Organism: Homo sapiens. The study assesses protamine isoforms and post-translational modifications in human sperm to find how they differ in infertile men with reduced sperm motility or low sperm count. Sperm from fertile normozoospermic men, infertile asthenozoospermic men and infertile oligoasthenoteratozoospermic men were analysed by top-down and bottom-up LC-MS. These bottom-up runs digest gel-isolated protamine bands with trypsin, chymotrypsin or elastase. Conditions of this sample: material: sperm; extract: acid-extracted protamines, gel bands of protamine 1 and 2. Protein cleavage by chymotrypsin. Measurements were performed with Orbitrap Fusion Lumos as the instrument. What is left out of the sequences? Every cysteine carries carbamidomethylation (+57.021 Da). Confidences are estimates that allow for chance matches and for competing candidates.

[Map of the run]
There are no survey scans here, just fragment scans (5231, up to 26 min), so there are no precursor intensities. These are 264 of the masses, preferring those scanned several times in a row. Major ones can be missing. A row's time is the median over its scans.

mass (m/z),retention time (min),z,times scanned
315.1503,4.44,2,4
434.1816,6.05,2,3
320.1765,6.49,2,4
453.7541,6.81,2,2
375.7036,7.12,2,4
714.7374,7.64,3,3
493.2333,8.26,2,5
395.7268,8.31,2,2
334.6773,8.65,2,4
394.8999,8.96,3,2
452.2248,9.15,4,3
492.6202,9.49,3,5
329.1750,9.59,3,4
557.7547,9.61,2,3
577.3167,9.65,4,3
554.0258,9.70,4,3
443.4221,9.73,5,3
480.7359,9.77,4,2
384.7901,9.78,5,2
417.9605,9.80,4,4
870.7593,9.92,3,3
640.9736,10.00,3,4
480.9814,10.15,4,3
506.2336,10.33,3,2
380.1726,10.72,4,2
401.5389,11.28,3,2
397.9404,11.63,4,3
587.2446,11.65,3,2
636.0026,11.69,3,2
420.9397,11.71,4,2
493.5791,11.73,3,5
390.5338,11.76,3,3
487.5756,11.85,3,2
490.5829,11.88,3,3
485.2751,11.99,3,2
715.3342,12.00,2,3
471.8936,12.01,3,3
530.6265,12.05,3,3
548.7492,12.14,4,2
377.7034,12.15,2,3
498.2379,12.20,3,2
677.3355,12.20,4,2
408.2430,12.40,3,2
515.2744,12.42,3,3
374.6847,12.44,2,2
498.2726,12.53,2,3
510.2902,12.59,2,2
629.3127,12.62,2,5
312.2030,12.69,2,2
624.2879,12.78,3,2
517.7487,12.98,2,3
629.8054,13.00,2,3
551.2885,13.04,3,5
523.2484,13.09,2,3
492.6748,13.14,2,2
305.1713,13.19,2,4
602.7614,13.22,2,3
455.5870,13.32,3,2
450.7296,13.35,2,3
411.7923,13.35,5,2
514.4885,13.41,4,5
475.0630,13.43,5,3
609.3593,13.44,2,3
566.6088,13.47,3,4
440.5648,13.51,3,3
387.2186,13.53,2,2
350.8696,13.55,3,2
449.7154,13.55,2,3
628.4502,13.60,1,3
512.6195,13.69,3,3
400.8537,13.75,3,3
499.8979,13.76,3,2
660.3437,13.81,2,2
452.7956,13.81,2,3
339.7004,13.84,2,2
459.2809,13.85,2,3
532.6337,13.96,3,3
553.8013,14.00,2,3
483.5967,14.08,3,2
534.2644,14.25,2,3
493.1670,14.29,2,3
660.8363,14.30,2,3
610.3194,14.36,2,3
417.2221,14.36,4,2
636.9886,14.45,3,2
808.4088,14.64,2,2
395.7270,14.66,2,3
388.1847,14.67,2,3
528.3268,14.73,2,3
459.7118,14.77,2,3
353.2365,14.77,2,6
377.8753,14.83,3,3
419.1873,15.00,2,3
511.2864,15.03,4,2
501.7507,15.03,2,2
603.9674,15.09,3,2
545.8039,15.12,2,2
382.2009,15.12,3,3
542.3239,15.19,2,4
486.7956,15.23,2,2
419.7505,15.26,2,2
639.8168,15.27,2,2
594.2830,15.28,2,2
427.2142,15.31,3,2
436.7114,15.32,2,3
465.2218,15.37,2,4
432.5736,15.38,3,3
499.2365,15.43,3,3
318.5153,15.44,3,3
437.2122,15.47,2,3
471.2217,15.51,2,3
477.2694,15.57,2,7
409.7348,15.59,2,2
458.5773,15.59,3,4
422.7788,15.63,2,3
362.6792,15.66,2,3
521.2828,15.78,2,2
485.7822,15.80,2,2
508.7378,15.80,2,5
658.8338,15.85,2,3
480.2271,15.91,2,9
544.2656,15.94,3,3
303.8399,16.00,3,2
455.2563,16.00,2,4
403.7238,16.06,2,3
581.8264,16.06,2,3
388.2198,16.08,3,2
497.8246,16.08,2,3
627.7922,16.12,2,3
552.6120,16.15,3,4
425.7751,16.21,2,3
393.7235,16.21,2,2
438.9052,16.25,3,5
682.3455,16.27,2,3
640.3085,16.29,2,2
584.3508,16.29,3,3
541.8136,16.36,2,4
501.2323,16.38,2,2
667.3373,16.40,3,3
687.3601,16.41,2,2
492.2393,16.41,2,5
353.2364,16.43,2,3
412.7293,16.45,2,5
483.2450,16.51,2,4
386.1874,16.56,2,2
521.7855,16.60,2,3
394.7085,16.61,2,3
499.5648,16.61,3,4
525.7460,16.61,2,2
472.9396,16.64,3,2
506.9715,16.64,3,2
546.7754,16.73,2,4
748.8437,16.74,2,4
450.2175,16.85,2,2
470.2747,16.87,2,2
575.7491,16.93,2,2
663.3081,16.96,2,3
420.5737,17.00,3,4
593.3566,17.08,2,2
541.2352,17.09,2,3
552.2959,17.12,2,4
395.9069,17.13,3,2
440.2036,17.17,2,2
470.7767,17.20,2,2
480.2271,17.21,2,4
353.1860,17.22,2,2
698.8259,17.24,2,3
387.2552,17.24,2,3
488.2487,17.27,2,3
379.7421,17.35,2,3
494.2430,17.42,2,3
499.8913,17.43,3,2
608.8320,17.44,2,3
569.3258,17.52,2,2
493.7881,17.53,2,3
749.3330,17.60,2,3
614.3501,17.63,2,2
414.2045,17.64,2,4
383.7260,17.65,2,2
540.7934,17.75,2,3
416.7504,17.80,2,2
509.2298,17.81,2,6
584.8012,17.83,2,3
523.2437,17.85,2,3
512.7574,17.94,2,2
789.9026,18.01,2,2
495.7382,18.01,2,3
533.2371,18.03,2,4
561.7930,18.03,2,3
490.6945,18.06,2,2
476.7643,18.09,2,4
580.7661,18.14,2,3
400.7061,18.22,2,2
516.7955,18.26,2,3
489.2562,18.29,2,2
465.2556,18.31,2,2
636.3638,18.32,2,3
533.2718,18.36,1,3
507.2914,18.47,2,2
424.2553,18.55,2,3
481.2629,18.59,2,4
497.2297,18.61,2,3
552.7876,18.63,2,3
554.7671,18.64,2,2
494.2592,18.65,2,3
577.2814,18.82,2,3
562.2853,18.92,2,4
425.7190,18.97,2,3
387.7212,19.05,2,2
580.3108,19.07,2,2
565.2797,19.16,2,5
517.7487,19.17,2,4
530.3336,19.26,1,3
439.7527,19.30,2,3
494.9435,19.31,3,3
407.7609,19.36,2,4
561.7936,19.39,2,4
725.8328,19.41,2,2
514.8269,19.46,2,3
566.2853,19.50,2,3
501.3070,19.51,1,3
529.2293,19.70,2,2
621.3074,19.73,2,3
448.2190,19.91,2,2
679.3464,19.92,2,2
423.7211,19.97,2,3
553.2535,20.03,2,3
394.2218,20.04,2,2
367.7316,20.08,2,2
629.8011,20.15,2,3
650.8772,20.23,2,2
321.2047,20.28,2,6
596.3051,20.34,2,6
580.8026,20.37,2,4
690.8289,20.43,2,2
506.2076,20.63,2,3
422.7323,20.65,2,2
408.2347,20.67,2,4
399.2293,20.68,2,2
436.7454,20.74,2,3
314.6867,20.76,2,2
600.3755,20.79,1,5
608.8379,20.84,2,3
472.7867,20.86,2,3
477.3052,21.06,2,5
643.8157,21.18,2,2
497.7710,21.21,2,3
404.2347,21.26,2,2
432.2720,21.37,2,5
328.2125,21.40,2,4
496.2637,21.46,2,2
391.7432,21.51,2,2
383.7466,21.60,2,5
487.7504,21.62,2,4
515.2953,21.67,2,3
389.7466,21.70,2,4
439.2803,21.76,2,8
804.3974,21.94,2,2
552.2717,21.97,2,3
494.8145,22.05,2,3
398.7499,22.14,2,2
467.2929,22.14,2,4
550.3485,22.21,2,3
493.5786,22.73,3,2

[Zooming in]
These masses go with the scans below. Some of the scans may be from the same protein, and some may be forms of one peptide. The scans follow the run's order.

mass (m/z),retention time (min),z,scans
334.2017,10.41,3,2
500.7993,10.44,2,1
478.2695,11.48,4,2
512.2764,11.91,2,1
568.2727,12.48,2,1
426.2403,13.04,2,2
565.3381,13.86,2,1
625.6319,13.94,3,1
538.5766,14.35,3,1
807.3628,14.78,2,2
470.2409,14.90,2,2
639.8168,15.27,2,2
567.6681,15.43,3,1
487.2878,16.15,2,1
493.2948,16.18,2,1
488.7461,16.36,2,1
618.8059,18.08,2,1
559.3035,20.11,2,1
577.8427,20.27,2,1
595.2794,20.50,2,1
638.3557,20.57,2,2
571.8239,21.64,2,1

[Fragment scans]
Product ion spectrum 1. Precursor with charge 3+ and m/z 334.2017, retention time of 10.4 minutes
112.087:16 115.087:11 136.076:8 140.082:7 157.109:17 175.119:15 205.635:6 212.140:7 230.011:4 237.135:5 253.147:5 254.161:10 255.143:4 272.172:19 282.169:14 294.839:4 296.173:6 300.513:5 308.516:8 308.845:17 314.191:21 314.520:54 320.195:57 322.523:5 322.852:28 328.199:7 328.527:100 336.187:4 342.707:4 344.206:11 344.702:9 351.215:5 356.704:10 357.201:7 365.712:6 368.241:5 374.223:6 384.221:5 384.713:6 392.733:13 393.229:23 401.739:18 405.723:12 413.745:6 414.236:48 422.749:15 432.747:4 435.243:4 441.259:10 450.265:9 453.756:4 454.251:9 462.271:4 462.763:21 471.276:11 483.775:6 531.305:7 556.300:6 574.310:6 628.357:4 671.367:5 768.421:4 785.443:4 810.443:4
Match: RPRYRPR
Probability correct: 0.90
Explained peaks:
112.087 → imm R-NH3
136.076 → imm Y
157.109 → y1-H2O
175.119 → y1
205.635 → b3++
237.135 → b2-NH3
254.161 → b2
255.143 → y2-NH3
272.172 → y2
282.169 → y6+++
296.173 → y4++
328.199 → prec-H2O+++
328.527 → prec-NH3+++
356.704 → b5-NH3++
365.712 → y5-NH3++
374.223 → y5++
413.745 → b6++
414.236 → y6-NH3++
422.749 → y6++
556.300 → b4-NH3
574.310 → y4-NH3

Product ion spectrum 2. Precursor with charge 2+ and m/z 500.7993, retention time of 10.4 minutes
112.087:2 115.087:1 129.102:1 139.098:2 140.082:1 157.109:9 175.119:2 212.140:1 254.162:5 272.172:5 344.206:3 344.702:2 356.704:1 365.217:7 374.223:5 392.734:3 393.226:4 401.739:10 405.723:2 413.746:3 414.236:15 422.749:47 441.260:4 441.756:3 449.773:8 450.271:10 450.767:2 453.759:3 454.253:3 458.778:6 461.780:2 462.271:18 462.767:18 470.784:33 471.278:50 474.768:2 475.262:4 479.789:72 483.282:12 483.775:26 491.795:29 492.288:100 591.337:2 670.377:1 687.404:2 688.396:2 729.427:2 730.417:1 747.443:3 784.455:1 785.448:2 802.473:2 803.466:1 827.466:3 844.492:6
Same neutral mass as scan 1, in a different charge state and at about the same time. Shared peaks include scan 1's b2, b6++, y1, y2, y5++ and y6++.
Match: RPRYRPR
Probability correct: 0.70
Explained peaks:
112.087 → imm R-NH3
157.109 → y1-H2O
175.119 → y1
254.162 → b2
272.172 → y2
356.704 → b5-NH3++
365.217 → b5++
374.223 → y5++
413.746 → b6++
414.236 → y6-NH3++
422.749 → y6++
491.795 → prec-H2O++
492.288 → prec-NH3++
591.337 → y4
670.377 → internal PRYRP
729.427 → b5
730.417 → y5-NH3
747.443 → y5
827.466 → y6-NH3
844.492 → y6

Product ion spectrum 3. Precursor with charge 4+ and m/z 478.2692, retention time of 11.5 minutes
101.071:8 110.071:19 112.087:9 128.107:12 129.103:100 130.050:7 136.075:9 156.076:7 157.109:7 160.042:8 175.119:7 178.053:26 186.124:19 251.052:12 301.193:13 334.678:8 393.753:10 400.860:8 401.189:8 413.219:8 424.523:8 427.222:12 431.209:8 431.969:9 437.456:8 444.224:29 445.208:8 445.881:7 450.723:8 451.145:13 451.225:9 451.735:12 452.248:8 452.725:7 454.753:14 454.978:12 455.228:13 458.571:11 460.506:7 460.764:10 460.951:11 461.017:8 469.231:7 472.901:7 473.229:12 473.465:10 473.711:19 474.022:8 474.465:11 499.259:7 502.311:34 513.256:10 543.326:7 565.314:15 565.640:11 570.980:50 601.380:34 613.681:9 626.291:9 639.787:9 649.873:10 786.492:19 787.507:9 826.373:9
Match: AKERQPDEAVGKVARKQ
Probability correct: 0.90
Explained peaks:
101.071 → imm Q
112.087 → imm R-NH3
130.050 → y1-NH3
301.193 → y5++
393.753 → y7++
413.219 → b7++
502.311 → y4
513.256 → b9++
543.326 → y10++
570.980 → y15+++
601.380 → y5
613.681 → y16+++
786.492 → y7

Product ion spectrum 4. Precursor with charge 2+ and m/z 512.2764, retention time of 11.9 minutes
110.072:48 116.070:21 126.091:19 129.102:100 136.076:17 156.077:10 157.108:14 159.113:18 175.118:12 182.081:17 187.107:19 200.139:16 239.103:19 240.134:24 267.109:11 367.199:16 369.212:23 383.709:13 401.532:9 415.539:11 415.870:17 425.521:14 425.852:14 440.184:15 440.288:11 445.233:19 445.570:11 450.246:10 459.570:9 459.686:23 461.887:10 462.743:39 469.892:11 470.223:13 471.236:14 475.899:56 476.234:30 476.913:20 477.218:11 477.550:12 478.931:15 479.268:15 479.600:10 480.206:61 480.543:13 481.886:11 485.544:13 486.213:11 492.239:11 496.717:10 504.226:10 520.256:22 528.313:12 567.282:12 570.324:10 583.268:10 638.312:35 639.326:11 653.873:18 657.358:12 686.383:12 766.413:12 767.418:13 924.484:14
Match: VSAKAAEKGY
Probability correct: 0.99
Explained peaks:
136.076 → imm Y
159.113 → a2
182.081 → y1
187.107 → b2
239.103 → y2
240.134 → b3-H2O
367.199 → y3
369.212 → b4-NH3
383.709 → y7++
462.743 → y9++
528.313 → b6
567.282 → y5
638.312 → y6
657.358 → b7
766.413 → y7
924.484 → y9

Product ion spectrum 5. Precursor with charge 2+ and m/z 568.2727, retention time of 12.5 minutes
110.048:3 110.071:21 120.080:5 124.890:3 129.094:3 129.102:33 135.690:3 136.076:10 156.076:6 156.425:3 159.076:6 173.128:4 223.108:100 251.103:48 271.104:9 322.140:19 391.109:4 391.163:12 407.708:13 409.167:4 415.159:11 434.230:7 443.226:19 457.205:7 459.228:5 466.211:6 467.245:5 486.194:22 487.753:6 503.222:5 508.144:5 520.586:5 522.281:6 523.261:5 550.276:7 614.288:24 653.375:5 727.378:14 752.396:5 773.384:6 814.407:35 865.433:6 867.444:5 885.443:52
Match: SYASLKAGSHD
Probability correct: 0.99
Explained peaks:
110.071 → imm H
136.076 → imm Y
159.076 → internal AS
223.108 → a2
251.103 → b2
271.104 → y2
322.140 → b3
391.163 → b4-H2O
407.708 → y8++
415.159 → y4
443.226 → y9++
486.194 → y5
614.288 → y6
727.378 → y7
814.407 → y8
885.443 → y9

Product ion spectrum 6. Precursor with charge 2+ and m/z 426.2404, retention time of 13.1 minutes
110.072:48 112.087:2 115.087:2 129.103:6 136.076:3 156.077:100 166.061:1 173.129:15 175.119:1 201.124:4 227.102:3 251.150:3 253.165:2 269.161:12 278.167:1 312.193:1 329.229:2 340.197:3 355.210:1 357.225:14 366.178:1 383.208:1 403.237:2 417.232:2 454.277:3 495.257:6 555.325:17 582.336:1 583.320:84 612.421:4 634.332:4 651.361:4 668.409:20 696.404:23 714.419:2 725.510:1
Match: NPKKDIH
Probability correct: 0.55
Also possible: PERTVLH (0.10)
Different peptides fit this precursor.
Explained peaks for the first candidate:
110.072 → imm H
156.077 → y1
251.150 → y2-H2O
269.161 → y2
340.197 → b3
366.178 → y3-H2O
417.232 → prec-H2O++
495.257 → y4-NH3
555.325 → a5
583.320 → b5
668.409 → a6
696.404 → b6

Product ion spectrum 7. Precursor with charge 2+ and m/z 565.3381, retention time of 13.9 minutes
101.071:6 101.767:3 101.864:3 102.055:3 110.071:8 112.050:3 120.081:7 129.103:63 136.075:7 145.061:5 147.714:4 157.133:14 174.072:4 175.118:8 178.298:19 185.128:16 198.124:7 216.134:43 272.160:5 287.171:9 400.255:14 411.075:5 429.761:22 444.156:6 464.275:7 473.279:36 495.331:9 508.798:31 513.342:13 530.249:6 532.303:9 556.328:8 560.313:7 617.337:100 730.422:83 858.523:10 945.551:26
Match: IASKIGSNALR
Probability correct: 0.99
Explained peaks:
145.061 → internal GS
157.133 → a2
175.118 → y1
185.128 → b2
198.124 → internal SK-H2O
216.134 → internal SK
272.160 → b3
287.171 → internal ASK
400.255 → b4
429.761 → y8++
464.275 → y9-H2O++
473.279 → y4
495.331 → b5-H2O
508.798 → y10++
513.342 → b5
556.328 → prec-H2O++
560.313 → y5
617.337 → y6
730.422 → y7
858.523 → y8
945.551 → y9

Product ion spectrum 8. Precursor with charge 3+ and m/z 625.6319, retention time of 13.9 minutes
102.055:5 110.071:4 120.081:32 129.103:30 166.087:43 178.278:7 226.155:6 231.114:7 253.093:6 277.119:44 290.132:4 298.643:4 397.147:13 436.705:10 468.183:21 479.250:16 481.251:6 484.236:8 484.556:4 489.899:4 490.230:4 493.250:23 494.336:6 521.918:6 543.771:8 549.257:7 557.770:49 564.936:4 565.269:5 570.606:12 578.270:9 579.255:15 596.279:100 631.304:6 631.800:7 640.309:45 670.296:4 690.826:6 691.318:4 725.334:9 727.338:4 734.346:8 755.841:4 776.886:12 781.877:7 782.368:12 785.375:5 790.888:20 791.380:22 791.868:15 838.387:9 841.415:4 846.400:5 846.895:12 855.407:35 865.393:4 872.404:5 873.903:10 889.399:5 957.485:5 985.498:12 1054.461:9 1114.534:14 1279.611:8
Match: KAGSHDPKCRN[+0.9840]QSLEF
Probability correct: 0.60
Also possible: KAGSHDPKCRNQ[+0.9840]SLEF (0.40)
The peaks do not settle the modification site.
Explained peaks for the first candidate:
102.055 → imm E
110.071 → imm H
120.081 → b3-H2O++
166.087 → y1
226.155 → internal PK
253.093 → internal HD
277.119 → y2-H2O
290.132 → b6-NH3++
298.643 → b6++
397.147 → internal GSHD
481.251 → b5
578.270 → b6-H2O
579.255 → b6-NH3
596.279 → b6
631.304 → y10-H2O++
631.800 → y10-NH3++
640.309 → y10++
690.826 → b12++
725.334 → b13-H2O++
734.346 → b13++
781.877 → b14-H2O++
782.368 → b14-NH3++
785.375 → internal PKCRN[+0.9840]Q
790.888 → b14++
838.387 → y14++
846.400 → b15-H2O++
846.895 → b15-NH3++
855.407 → b15++
865.393 → y15-NH3++
873.903 → y15++
1054.461 → y8
1279.611 → y10

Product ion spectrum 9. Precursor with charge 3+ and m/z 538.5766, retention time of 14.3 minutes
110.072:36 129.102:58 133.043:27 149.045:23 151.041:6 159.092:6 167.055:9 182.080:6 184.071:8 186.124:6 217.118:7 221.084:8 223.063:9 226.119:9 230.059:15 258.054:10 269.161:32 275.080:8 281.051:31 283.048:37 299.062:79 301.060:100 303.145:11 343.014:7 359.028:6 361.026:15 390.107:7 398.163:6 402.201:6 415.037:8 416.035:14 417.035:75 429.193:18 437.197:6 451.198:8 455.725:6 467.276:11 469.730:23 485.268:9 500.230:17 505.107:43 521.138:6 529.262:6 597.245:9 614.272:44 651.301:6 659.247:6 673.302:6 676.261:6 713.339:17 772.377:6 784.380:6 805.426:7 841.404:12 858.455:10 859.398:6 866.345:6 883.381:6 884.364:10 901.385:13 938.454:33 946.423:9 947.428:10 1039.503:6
Match: CNDGKTPGAVNACHL
Probability correct: 0.99
Explained peaks:
110.072 → imm H
133.043 → a1
226.119 → internal PGA
258.054 → b2-NH3
269.161 → y2
275.080 → b2
390.107 → b3
402.201 → internal DGKT
429.193 → y3
451.198 → b9++
469.730 → y9++
500.230 → y4
597.245 → y5-NH3
614.272 → y5
659.247 → b6-NH3
713.339 → y6
784.380 → y7
841.404 → y8
883.381 → b9-H2O
884.364 → b9-NH3
901.385 → b9
938.454 → y9
1039.503 → y10

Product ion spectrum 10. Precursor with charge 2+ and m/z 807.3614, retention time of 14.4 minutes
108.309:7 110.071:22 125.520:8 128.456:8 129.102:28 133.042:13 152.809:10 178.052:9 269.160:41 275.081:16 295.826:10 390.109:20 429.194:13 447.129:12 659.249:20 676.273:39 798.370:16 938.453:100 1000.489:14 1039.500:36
The same neutral mass as scan 9, at another charge and at about the same time. Recurring here: scan 9's b2, b3, y2, y3, y9 and y10.
Match: CNDGKTPGAVNACHL
Probability correct: 0.99
Explained peaks:
110.071 → imm H
133.042 → a1
269.160 → y2
275.081 → b2
390.109 → b3
429.194 → y3
447.129 → b4
659.249 → b6-NH3
676.273 → b6
938.453 → y9
1039.500 → y10

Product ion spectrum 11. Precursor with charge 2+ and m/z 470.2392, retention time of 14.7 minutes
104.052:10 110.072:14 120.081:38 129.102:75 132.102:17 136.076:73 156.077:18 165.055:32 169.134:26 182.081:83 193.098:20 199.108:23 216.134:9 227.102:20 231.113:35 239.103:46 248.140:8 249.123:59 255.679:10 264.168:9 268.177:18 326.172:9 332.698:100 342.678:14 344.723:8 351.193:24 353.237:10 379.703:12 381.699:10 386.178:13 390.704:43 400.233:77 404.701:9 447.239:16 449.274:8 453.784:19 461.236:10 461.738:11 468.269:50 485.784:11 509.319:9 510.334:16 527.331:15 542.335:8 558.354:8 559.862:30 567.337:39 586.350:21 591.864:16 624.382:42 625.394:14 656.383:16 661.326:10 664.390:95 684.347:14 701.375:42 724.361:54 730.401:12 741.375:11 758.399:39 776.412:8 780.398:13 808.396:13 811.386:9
Match: KRLGMDGY
Probability correct: 0.99
Explained peaks:
104.052 → imm M
136.076 → imm Y
182.081 → y1
239.103 → y2
268.177 → b2-NH3
342.678 → b6-NH3++
351.193 → b6++
379.703 → b7++
461.236 → prec-H2O++
461.738 → prec-H2O++ M+1
558.354 → a5
586.350 → b5
684.347 → b6-NH3
701.375 → b6
730.401 → a7
741.375 → b7-NH3
758.399 → b7

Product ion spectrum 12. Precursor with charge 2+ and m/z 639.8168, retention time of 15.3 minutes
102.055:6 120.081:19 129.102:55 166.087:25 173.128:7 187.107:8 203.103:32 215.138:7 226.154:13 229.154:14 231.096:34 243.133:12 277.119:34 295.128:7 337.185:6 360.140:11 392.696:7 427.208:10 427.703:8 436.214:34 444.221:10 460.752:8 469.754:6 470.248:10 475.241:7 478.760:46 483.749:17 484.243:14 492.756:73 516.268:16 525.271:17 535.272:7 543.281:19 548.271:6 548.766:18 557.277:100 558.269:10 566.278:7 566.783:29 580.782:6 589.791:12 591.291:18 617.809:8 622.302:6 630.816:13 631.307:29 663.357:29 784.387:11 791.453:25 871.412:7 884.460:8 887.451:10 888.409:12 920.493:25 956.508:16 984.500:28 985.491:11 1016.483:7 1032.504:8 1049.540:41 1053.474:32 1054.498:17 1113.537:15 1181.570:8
Match: PKCRNQSLEF
Probability correct: 0.99
Explained peaks:
102.055 → imm E
120.081 → imm F
166.087 → y1
215.138 → internal LE-CO
226.154 → b2
243.133 → internal LE
277.119 → y2-H2O
295.128 → y2
392.696 → b6++
427.208 → b7-H2O++
427.703 → b7-NH3++
436.214 → b7++
483.749 → b8-H2O++
484.243 → b8-NH3++
492.756 → b8++
548.271 → b9-H2O++
548.766 → b9-NH3++
557.277 → b9++
591.291 → y9++
630.816 → prec-H2O++
631.307 → prec-NH3++
784.387 → b6
871.412 → b7
956.508 → a8
984.500 → b8
1053.474 → y8
1113.537 → b9
1181.570 → y9

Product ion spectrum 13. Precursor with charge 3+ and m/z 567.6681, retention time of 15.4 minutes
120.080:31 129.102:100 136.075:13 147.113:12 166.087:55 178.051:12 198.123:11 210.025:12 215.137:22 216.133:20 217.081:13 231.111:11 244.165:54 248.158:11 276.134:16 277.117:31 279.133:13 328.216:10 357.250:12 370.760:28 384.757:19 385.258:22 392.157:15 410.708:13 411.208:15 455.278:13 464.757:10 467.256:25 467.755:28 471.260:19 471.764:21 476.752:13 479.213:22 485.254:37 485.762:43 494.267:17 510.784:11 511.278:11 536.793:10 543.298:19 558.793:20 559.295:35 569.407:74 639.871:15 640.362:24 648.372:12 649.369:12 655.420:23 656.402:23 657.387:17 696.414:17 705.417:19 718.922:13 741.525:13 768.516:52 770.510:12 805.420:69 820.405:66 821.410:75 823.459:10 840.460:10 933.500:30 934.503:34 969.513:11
Match: KRLVSALIGEEKETK
Probability correct: 0.85
Explained peaks:
129.102 → y1-H2O
147.113 → y1
248.158 → y2
328.216 → b6++
384.757 → b7++
410.708 → y7++
467.256 → y8++
467.755 → y8++ M+1
655.420 → b6
718.922 → b13-NH3++
768.516 → b7
820.405 → y7
933.500 → y8
934.503 → y8 M+1

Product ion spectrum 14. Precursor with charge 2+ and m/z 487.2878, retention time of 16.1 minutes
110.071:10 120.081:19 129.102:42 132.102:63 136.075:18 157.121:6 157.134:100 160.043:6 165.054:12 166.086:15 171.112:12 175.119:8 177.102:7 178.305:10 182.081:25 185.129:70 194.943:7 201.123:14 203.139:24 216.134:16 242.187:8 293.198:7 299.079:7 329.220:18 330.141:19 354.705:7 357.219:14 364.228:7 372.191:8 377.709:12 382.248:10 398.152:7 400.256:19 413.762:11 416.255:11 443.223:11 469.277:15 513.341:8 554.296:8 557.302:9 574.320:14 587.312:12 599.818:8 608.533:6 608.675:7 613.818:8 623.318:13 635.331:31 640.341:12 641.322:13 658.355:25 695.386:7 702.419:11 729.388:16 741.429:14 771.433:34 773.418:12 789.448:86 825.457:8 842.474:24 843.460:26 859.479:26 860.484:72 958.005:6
Relative to scan 7, this peptide measures about 156.10 Da lighter. Recurring here: scan 7's b2, b4 and b5. Moved by the same mass: scan 7's y7 to 574.320 (y6 here), y8 to 702.419 (y7 here), y9 to 789.448 (y8 here).
Match: IASKIGSNAL
Probability correct: 0.99
Explained peaks:
132.102 → y1
157.134 → a2
171.112 → internal IG
185.129 → b2
203.139 → y2
216.134 → internal SK
242.187 → internal KI
329.220 → internal SKI
330.141 → internal GSNA
372.191 → internal IGSN
377.709 → b8-NH3++
382.248 → b4-H2O
400.256 → b4
443.223 → y5-H2O
513.341 → b5
574.320 → y6
702.419 → y7
771.433 → b8
789.448 → y8
842.474 → b9
843.460 → y9-NH3
860.484 → y9

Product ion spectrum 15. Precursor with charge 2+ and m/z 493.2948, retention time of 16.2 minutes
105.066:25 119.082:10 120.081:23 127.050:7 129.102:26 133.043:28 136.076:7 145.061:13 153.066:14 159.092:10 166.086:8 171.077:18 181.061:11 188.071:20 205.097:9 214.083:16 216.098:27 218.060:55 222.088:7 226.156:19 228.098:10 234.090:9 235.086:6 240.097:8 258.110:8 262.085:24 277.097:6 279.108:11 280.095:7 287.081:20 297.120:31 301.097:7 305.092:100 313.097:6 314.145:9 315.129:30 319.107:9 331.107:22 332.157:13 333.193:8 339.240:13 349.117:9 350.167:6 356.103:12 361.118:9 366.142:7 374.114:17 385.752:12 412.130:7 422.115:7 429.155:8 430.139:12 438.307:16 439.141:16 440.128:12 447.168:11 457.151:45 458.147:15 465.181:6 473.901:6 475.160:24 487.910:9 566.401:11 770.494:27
Match: SQPKIVKW
Probability correct: 0.80
Explained peaks:
159.092 → imm W
205.097 → y1
216.098 → b2
333.193 → y2
385.752 → y6++
770.494 → y6

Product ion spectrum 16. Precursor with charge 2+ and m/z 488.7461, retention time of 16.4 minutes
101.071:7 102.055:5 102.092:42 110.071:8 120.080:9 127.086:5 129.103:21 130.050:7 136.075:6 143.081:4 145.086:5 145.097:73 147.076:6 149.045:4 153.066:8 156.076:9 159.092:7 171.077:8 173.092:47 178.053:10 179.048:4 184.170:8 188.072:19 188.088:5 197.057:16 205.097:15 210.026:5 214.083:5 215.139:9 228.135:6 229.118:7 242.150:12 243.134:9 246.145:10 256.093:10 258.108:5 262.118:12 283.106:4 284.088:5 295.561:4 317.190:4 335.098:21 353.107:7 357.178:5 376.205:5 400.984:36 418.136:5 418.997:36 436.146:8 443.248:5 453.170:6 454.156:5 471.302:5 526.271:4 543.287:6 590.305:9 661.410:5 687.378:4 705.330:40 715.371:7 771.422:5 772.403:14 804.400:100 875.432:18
Match: TAVDRTAGW
Probability correct: 0.99
Explained peaks:
145.097 → a2
159.092 → imm W
173.092 → b2
205.097 → y1
262.118 → y2
543.287 → b5
590.305 → y5
687.378 → a7
705.330 → y6
715.371 → b7
804.400 → y7
875.432 → y8

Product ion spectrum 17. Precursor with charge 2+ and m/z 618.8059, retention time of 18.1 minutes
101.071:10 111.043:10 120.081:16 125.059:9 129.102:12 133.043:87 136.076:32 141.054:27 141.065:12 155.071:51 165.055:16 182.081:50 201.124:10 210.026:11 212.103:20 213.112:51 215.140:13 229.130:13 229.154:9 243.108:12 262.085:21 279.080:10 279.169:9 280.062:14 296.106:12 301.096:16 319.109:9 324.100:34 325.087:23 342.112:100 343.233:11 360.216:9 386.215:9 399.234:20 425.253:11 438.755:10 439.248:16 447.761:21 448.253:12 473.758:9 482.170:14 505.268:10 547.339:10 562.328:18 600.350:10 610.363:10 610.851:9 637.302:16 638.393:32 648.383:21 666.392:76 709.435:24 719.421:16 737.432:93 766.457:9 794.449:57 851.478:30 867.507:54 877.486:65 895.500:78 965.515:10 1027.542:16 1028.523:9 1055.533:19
Match: ELRAPVAGTCY
Probability correct: 0.99
Explained peaks:
133.043 → imm C(cam)
136.076 → imm Y
182.081 → y1
215.140 → a2
262.085 → internal TC
301.096 → internal GTC-H2O
319.109 → internal GTC
324.100 → y2-H2O
342.112 → y2
360.216 → b7-H2O++
399.234 → b3
439.248 → b9-H2O++
448.253 → b9++
482.170 → y4-H2O
648.383 → b6-H2O
666.392 → b6
709.435 → a7
719.421 → b7-H2O
737.432 → b7
766.457 → a8
794.449 → b8
867.507 → a9
877.486 → b9-H2O
895.500 → b9
1027.542 → a10
1055.533 → b10

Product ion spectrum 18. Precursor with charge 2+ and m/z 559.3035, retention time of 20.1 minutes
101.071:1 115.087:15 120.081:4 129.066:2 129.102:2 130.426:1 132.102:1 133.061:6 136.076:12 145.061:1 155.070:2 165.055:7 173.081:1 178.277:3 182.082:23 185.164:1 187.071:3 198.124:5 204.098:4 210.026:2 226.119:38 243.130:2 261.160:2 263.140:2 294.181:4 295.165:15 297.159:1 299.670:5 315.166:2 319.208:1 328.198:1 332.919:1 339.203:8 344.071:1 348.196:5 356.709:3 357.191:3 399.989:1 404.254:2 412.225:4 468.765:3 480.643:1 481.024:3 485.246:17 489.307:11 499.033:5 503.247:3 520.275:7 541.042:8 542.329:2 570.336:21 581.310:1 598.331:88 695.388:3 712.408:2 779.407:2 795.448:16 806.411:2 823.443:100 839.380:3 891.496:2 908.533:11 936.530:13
Match: RAEQLPQIY
Probability correct: 0.99
Explained peaks:
101.071 → imm Q
136.076 → imm Y
182.082 → y1
198.124 → internal PQ-CO
226.119 → internal PQ
243.130 → b4++
295.165 → y2
299.670 → b5++
339.203 → internal QLP
348.196 → b6++
357.191 → b3
412.225 → b7++
468.765 → b8++
485.246 → b4
503.247 → y4-NH3
520.275 → y4
570.336 → a5
581.310 → b5-NH3
598.331 → b5
695.388 → b6
795.448 → a7
806.411 → b7-NH3
823.443 → b7
908.533 → a8
936.530 → b8

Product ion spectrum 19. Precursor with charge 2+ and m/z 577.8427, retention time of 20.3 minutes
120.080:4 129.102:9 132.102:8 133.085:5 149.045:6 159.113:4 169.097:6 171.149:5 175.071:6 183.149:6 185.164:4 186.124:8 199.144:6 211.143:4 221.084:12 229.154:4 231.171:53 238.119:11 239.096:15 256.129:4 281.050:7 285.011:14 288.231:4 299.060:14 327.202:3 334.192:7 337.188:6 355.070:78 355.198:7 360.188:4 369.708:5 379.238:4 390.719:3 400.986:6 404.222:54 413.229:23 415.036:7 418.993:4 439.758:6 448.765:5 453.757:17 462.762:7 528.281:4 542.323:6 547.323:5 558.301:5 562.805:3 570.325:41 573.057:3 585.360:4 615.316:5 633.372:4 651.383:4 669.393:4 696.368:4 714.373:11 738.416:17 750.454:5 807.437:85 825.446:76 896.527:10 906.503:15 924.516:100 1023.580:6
Match: SSGKPIPASVVL
Probability correct: 0.99
Explained peaks:
132.102 → y1
169.097 → internal PA
171.149 → internal VV-CO
175.071 → b2
183.149 → internal PI-CO
186.124 → internal GK
199.144 → internal VV
211.143 → internal PI
231.171 → y2
238.119 → internal PAS-H2O
256.129 → internal PAS
334.192 → b7++
355.198 → internal PASV
360.188 → b4
369.708 → b8++
404.222 → b9-H2O++
413.229 → b9++
453.757 → b10-H2O++
462.762 → b10++
570.325 → b6
585.360 → y6
738.416 → b8
807.437 → b9-H2O
825.446 → b9
896.527 → a10
906.503 → b10-H2O
924.516 → b10
1023.580 → b11

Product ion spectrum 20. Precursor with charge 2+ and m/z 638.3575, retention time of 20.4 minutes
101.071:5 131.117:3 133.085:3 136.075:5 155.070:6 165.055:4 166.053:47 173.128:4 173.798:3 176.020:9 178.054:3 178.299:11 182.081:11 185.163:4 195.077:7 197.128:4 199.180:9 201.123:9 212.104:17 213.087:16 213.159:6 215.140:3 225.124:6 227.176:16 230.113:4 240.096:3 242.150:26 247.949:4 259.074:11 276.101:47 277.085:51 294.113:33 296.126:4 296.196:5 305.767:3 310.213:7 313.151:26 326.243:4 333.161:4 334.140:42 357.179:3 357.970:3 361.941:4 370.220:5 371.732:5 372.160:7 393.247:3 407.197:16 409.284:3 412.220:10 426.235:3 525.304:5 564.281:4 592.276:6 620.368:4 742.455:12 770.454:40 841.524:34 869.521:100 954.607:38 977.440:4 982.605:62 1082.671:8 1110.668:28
Match: VNRLSSLVIQM[+15.9949]
Probability correct: 0.99
Explained peaks:
101.071 → imm Q
166.053 → y1
173.128 → internal LS-CO
201.123 → internal LS
213.159 → internal LV
230.113 → y2-CH4SO
242.150 → internal IQ
276.101 → y2-H2O
277.085 → y2-NH3
294.113 → y2
326.243 → internal LVI
370.220 → b3
407.197 → y3
742.455 → a7
770.454 → b7
841.524 → a8
869.521 → b8
954.607 → a9
982.605 → b9
1082.671 → a10
1110.668 → b10

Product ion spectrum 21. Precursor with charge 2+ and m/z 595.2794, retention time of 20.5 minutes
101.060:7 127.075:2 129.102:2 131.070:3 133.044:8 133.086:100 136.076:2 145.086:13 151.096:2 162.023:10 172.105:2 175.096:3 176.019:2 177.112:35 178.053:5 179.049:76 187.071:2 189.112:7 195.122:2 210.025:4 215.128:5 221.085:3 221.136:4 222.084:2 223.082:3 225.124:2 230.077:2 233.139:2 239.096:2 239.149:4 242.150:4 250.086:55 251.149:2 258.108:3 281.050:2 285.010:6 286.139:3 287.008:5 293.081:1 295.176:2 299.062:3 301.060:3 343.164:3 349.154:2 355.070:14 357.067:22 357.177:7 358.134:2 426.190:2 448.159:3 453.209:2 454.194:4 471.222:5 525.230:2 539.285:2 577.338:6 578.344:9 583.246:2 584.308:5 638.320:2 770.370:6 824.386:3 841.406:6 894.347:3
Match: LQDNIADAVAC
Probability correct: 0.99
Explained peaks:
133.044 → imm C(cam)
179.049 → y1
225.124 → b2-NH3
242.150 → b2
250.086 → y2
258.108 → internal ADA
286.139 → internal DAV
343.164 → internal DNI
349.154 → y3
357.177 → b3
358.134 → internal QDN
453.209 → b4-H2O
454.194 → b4-NH3
471.222 → b4
584.308 → b5
638.320 → b6-NH3
770.370 → b7
824.386 → b8-NH3
841.406 → b8

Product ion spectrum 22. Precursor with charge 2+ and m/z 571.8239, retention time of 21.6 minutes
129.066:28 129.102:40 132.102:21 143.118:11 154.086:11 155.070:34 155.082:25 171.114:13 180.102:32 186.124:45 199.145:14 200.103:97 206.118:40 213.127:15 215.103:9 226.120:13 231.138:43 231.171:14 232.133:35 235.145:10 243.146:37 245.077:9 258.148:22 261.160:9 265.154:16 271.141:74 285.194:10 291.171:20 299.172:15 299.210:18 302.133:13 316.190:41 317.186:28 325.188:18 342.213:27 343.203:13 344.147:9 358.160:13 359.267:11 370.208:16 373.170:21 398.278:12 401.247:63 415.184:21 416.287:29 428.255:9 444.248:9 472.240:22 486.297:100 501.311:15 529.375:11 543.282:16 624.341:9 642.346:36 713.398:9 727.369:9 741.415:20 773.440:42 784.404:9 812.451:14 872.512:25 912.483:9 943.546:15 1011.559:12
Match: AGAAVDELGKVL
Probability correct: 0.99
Explained peaks:
129.066 → b2
132.102 → y1
200.103 → b3
231.171 → y2
243.146 → a4
271.141 → b4
285.194 → internal GKV
299.172 → internal GAAV
299.210 → internal LGK
342.213 → a5
344.147 → internal VDE
358.160 → internal DEL
359.267 → y3
370.208 → b5
398.278 → y4-H2O
415.184 → internal AVDE
416.287 → y4
428.255 → internal ELGK
529.375 → y5
727.369 → b8
773.440 → y7
872.512 → y8
912.483 → b10
943.546 → y9
1011.559 → b11

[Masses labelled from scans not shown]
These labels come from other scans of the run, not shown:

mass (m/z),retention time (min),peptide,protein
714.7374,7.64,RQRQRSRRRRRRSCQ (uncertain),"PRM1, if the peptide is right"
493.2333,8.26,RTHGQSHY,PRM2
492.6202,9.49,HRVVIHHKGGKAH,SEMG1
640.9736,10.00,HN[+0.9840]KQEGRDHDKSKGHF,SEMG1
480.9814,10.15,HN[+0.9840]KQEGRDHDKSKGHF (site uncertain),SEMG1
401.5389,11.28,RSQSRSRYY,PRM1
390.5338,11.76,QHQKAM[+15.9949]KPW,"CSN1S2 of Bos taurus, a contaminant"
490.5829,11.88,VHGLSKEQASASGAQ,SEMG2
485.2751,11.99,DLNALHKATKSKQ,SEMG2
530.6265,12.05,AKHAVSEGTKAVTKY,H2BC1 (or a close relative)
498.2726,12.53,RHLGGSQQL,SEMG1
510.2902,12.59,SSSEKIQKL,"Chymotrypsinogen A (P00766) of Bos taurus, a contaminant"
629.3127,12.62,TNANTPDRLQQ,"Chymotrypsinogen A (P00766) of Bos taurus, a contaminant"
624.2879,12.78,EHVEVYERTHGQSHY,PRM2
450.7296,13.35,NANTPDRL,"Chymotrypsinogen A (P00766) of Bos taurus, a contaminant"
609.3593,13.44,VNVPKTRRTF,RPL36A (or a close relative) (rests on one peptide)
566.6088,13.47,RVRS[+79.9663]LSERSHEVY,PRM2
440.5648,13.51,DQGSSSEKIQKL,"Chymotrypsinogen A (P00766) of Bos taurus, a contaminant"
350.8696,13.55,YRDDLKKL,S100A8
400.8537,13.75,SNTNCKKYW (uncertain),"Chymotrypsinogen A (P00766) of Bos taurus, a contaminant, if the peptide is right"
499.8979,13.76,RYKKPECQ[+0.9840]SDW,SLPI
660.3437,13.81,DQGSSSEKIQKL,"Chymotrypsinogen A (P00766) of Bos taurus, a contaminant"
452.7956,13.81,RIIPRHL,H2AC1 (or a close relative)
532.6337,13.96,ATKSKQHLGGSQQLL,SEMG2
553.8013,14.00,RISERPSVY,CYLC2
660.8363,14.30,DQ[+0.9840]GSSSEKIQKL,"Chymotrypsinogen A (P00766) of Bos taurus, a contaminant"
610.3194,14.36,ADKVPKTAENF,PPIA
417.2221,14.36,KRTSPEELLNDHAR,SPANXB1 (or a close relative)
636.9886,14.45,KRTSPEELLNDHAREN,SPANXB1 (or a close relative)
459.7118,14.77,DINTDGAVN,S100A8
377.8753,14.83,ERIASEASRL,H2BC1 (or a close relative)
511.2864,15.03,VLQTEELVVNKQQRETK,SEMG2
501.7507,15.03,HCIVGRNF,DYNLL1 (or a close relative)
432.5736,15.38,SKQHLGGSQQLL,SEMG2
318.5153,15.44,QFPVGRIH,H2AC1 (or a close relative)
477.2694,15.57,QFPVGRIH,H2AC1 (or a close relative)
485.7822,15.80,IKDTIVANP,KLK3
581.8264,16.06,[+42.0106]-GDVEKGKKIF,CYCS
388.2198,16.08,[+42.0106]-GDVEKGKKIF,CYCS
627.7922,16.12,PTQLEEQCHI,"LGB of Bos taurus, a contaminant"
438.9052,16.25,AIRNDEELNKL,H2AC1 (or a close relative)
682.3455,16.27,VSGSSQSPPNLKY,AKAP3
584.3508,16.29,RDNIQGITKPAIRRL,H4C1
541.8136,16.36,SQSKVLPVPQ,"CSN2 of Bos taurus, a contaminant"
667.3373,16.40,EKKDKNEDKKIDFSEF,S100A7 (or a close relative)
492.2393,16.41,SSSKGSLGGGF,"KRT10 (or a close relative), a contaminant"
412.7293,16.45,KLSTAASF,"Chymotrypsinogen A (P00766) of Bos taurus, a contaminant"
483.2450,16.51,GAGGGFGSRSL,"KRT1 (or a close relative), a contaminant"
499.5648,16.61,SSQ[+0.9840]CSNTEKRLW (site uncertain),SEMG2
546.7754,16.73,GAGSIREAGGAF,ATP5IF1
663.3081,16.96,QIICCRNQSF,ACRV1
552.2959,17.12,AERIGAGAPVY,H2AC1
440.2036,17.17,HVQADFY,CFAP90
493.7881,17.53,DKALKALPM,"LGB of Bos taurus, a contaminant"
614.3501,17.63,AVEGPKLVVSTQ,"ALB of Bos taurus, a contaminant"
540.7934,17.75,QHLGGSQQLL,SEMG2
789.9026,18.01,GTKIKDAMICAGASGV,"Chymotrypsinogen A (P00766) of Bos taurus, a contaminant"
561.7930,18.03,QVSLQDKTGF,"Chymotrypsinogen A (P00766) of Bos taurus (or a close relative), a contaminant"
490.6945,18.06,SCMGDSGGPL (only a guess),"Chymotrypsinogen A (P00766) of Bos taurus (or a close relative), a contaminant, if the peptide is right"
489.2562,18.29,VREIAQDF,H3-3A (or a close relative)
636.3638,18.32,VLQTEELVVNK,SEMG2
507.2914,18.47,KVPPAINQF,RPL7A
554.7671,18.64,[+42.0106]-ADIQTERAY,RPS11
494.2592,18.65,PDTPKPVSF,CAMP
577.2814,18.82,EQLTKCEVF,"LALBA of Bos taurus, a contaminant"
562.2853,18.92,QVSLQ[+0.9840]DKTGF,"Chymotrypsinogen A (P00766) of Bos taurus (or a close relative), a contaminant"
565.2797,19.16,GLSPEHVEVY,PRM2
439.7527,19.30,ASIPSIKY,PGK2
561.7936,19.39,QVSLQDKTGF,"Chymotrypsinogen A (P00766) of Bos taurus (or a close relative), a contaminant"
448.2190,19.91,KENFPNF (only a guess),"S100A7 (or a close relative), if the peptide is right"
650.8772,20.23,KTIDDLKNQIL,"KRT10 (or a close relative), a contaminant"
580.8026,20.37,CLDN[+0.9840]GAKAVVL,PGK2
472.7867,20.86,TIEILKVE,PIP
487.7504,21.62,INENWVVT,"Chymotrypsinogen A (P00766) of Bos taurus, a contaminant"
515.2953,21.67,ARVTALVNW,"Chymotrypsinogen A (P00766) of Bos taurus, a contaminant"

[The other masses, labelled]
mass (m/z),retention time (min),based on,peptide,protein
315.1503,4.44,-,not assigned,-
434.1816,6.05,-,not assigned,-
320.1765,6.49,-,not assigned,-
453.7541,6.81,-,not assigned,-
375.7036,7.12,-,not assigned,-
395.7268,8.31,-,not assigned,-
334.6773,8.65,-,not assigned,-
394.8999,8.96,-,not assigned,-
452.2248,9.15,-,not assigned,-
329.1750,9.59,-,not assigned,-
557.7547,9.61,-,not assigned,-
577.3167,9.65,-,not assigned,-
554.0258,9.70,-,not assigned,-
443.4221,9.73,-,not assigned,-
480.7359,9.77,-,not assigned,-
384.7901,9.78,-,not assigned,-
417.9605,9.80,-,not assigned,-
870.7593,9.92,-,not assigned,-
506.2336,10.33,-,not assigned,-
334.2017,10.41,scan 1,RPRYRPR,-
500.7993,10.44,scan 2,RPRYRPR (uncertain),-
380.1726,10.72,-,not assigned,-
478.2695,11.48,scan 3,AKERQPDEAVGKVARKQ,AKAP4
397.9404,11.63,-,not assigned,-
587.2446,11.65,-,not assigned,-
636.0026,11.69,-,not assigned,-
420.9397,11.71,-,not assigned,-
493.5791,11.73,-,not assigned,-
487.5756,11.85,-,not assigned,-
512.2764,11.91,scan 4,VSAKAAEKGY,AKAP4
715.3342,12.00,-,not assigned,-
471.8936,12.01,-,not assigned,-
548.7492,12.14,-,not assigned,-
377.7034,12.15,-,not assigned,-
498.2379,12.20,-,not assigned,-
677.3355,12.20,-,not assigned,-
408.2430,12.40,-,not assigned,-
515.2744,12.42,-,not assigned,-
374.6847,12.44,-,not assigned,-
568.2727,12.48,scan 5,SYASLKAGSHD,AKAP4
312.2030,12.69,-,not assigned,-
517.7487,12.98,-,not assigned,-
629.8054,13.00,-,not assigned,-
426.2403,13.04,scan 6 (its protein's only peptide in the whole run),NPKKDIH (uncertain),"GSPT1 (or a close relative), if the peptide is right (rests on one peptide)"
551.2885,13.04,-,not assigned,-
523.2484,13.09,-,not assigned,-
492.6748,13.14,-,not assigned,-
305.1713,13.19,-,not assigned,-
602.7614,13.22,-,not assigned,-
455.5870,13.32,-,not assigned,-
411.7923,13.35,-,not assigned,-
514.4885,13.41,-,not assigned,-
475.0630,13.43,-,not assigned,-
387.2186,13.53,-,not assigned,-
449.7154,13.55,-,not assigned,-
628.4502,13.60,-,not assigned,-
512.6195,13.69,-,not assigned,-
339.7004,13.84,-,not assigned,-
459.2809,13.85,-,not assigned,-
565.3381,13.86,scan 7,IASKIGSNALR,ACR
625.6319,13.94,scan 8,KAGSHDPKCRN[+0.9840]QSLEF (site uncertain),AKAP4
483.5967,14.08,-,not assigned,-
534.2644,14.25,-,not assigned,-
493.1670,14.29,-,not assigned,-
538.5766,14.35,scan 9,CNDGKTPGAVNACHL,LYZ
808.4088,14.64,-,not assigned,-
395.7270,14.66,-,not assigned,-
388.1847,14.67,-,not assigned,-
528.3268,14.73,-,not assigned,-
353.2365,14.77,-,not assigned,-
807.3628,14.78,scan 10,CNDGKTPGAVNACHL,LYZ
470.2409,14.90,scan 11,KRLGMDGY,LYZ
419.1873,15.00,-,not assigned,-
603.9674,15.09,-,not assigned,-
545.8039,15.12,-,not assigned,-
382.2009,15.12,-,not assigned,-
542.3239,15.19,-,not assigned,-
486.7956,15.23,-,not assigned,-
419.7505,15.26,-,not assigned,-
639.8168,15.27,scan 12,PKCRNQSLEF,AKAP4
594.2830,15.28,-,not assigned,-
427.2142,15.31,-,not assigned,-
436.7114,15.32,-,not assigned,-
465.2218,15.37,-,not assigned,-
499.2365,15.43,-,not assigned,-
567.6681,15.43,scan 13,KRLVSALIGEEKETK,AKAP4
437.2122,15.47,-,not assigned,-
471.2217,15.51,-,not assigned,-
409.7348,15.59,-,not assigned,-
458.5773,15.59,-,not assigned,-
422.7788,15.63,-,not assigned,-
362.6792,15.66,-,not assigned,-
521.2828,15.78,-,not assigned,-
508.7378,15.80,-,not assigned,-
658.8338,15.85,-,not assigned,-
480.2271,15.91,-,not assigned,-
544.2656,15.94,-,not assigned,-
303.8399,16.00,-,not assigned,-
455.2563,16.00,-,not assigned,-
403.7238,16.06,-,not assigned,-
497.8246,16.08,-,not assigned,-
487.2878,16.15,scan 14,IASKIGSNAL,ACR
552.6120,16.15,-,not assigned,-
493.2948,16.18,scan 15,SQPKIVKW (uncertain),"B2M, if the peptide is right"
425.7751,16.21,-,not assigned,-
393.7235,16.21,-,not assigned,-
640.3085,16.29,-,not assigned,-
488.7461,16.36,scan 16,TAVDRTAGW,LTF
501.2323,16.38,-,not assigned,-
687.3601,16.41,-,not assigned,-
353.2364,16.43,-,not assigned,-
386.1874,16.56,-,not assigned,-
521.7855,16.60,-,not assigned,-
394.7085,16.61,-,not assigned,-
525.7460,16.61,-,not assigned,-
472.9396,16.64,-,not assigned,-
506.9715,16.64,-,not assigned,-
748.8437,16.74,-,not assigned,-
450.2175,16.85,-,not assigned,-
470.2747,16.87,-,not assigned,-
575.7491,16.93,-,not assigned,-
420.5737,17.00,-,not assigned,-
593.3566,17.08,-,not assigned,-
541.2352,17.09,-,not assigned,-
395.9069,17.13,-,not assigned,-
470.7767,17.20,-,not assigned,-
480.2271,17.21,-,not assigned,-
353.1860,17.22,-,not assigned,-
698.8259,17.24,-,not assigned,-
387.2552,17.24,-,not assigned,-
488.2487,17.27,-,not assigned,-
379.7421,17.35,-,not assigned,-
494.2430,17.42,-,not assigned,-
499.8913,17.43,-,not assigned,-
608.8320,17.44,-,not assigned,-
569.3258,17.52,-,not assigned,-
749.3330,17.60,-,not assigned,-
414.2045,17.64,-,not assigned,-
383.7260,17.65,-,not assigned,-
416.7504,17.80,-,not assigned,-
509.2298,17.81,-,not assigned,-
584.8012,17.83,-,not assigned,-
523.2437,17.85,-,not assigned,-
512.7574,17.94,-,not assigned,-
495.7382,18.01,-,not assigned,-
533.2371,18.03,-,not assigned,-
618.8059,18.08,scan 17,ELRAPVAGTCY,PEBP1
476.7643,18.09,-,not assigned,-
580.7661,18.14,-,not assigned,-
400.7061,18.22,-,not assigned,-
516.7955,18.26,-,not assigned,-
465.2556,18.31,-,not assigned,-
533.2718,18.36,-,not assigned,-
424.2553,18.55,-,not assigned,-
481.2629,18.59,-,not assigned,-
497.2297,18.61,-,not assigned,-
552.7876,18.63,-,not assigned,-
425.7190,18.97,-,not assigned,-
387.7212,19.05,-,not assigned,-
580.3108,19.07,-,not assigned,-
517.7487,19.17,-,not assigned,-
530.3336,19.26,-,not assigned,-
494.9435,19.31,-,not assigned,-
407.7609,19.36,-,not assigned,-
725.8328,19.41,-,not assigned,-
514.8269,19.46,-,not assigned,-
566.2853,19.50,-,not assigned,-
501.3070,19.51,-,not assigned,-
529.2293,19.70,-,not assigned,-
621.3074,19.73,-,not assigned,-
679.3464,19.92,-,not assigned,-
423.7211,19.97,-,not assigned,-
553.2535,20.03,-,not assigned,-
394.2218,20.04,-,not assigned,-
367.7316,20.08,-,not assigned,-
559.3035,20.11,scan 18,RAEQLPQIY,ZPBP
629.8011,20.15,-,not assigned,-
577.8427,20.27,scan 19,SSGKPIPASVVL,AKAP4
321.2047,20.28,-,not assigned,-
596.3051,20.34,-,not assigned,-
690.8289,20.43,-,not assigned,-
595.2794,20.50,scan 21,LQDNIADAVAC,LYZ
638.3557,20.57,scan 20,VNRLSSLVIQM[+15.9949],AKAP4
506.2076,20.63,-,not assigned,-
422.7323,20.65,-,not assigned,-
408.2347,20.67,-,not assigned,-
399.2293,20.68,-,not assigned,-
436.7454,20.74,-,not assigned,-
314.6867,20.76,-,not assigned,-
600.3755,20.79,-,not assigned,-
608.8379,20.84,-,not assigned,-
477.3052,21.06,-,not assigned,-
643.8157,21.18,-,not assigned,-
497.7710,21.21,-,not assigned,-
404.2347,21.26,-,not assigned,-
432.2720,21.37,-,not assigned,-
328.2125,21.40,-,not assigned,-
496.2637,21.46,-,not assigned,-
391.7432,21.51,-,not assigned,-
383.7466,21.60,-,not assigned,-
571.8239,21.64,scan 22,AGAAVDELGKVL,PEBP1
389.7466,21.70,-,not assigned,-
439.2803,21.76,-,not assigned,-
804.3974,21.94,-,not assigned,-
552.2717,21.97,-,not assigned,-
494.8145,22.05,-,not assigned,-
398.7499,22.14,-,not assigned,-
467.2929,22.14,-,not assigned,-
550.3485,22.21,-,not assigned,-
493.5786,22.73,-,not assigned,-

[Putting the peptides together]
- Scans 3, 4, 5, 8, 12, 13, 19 and 20: 8 peptides of A-kinase anchor protein 4 (AKAP4, Q5JQC9). These scans cover residues 221-231, 356-367, 428-442, 447-467, 807-816 and 829-845 of its 854 residues.
- Scans 7 and 14: 2 peptides of Acrosin (ACR, P10323). These scans cover residues 285-295 of its 421 residues.
- Scans 9, 10, 11 and 21: 3 peptides of Lysozyme C (LYZ, P61626). These scans cover residues 31-38, 83-97 and 103-113 of its 148 residues.
- Scans 17 and 22: 2 peptides of Phosphatidylethanolamine-binding protein 1 (PEBP1, P30086). These scans cover residues 30-41 and 159-169 of its 187 residues.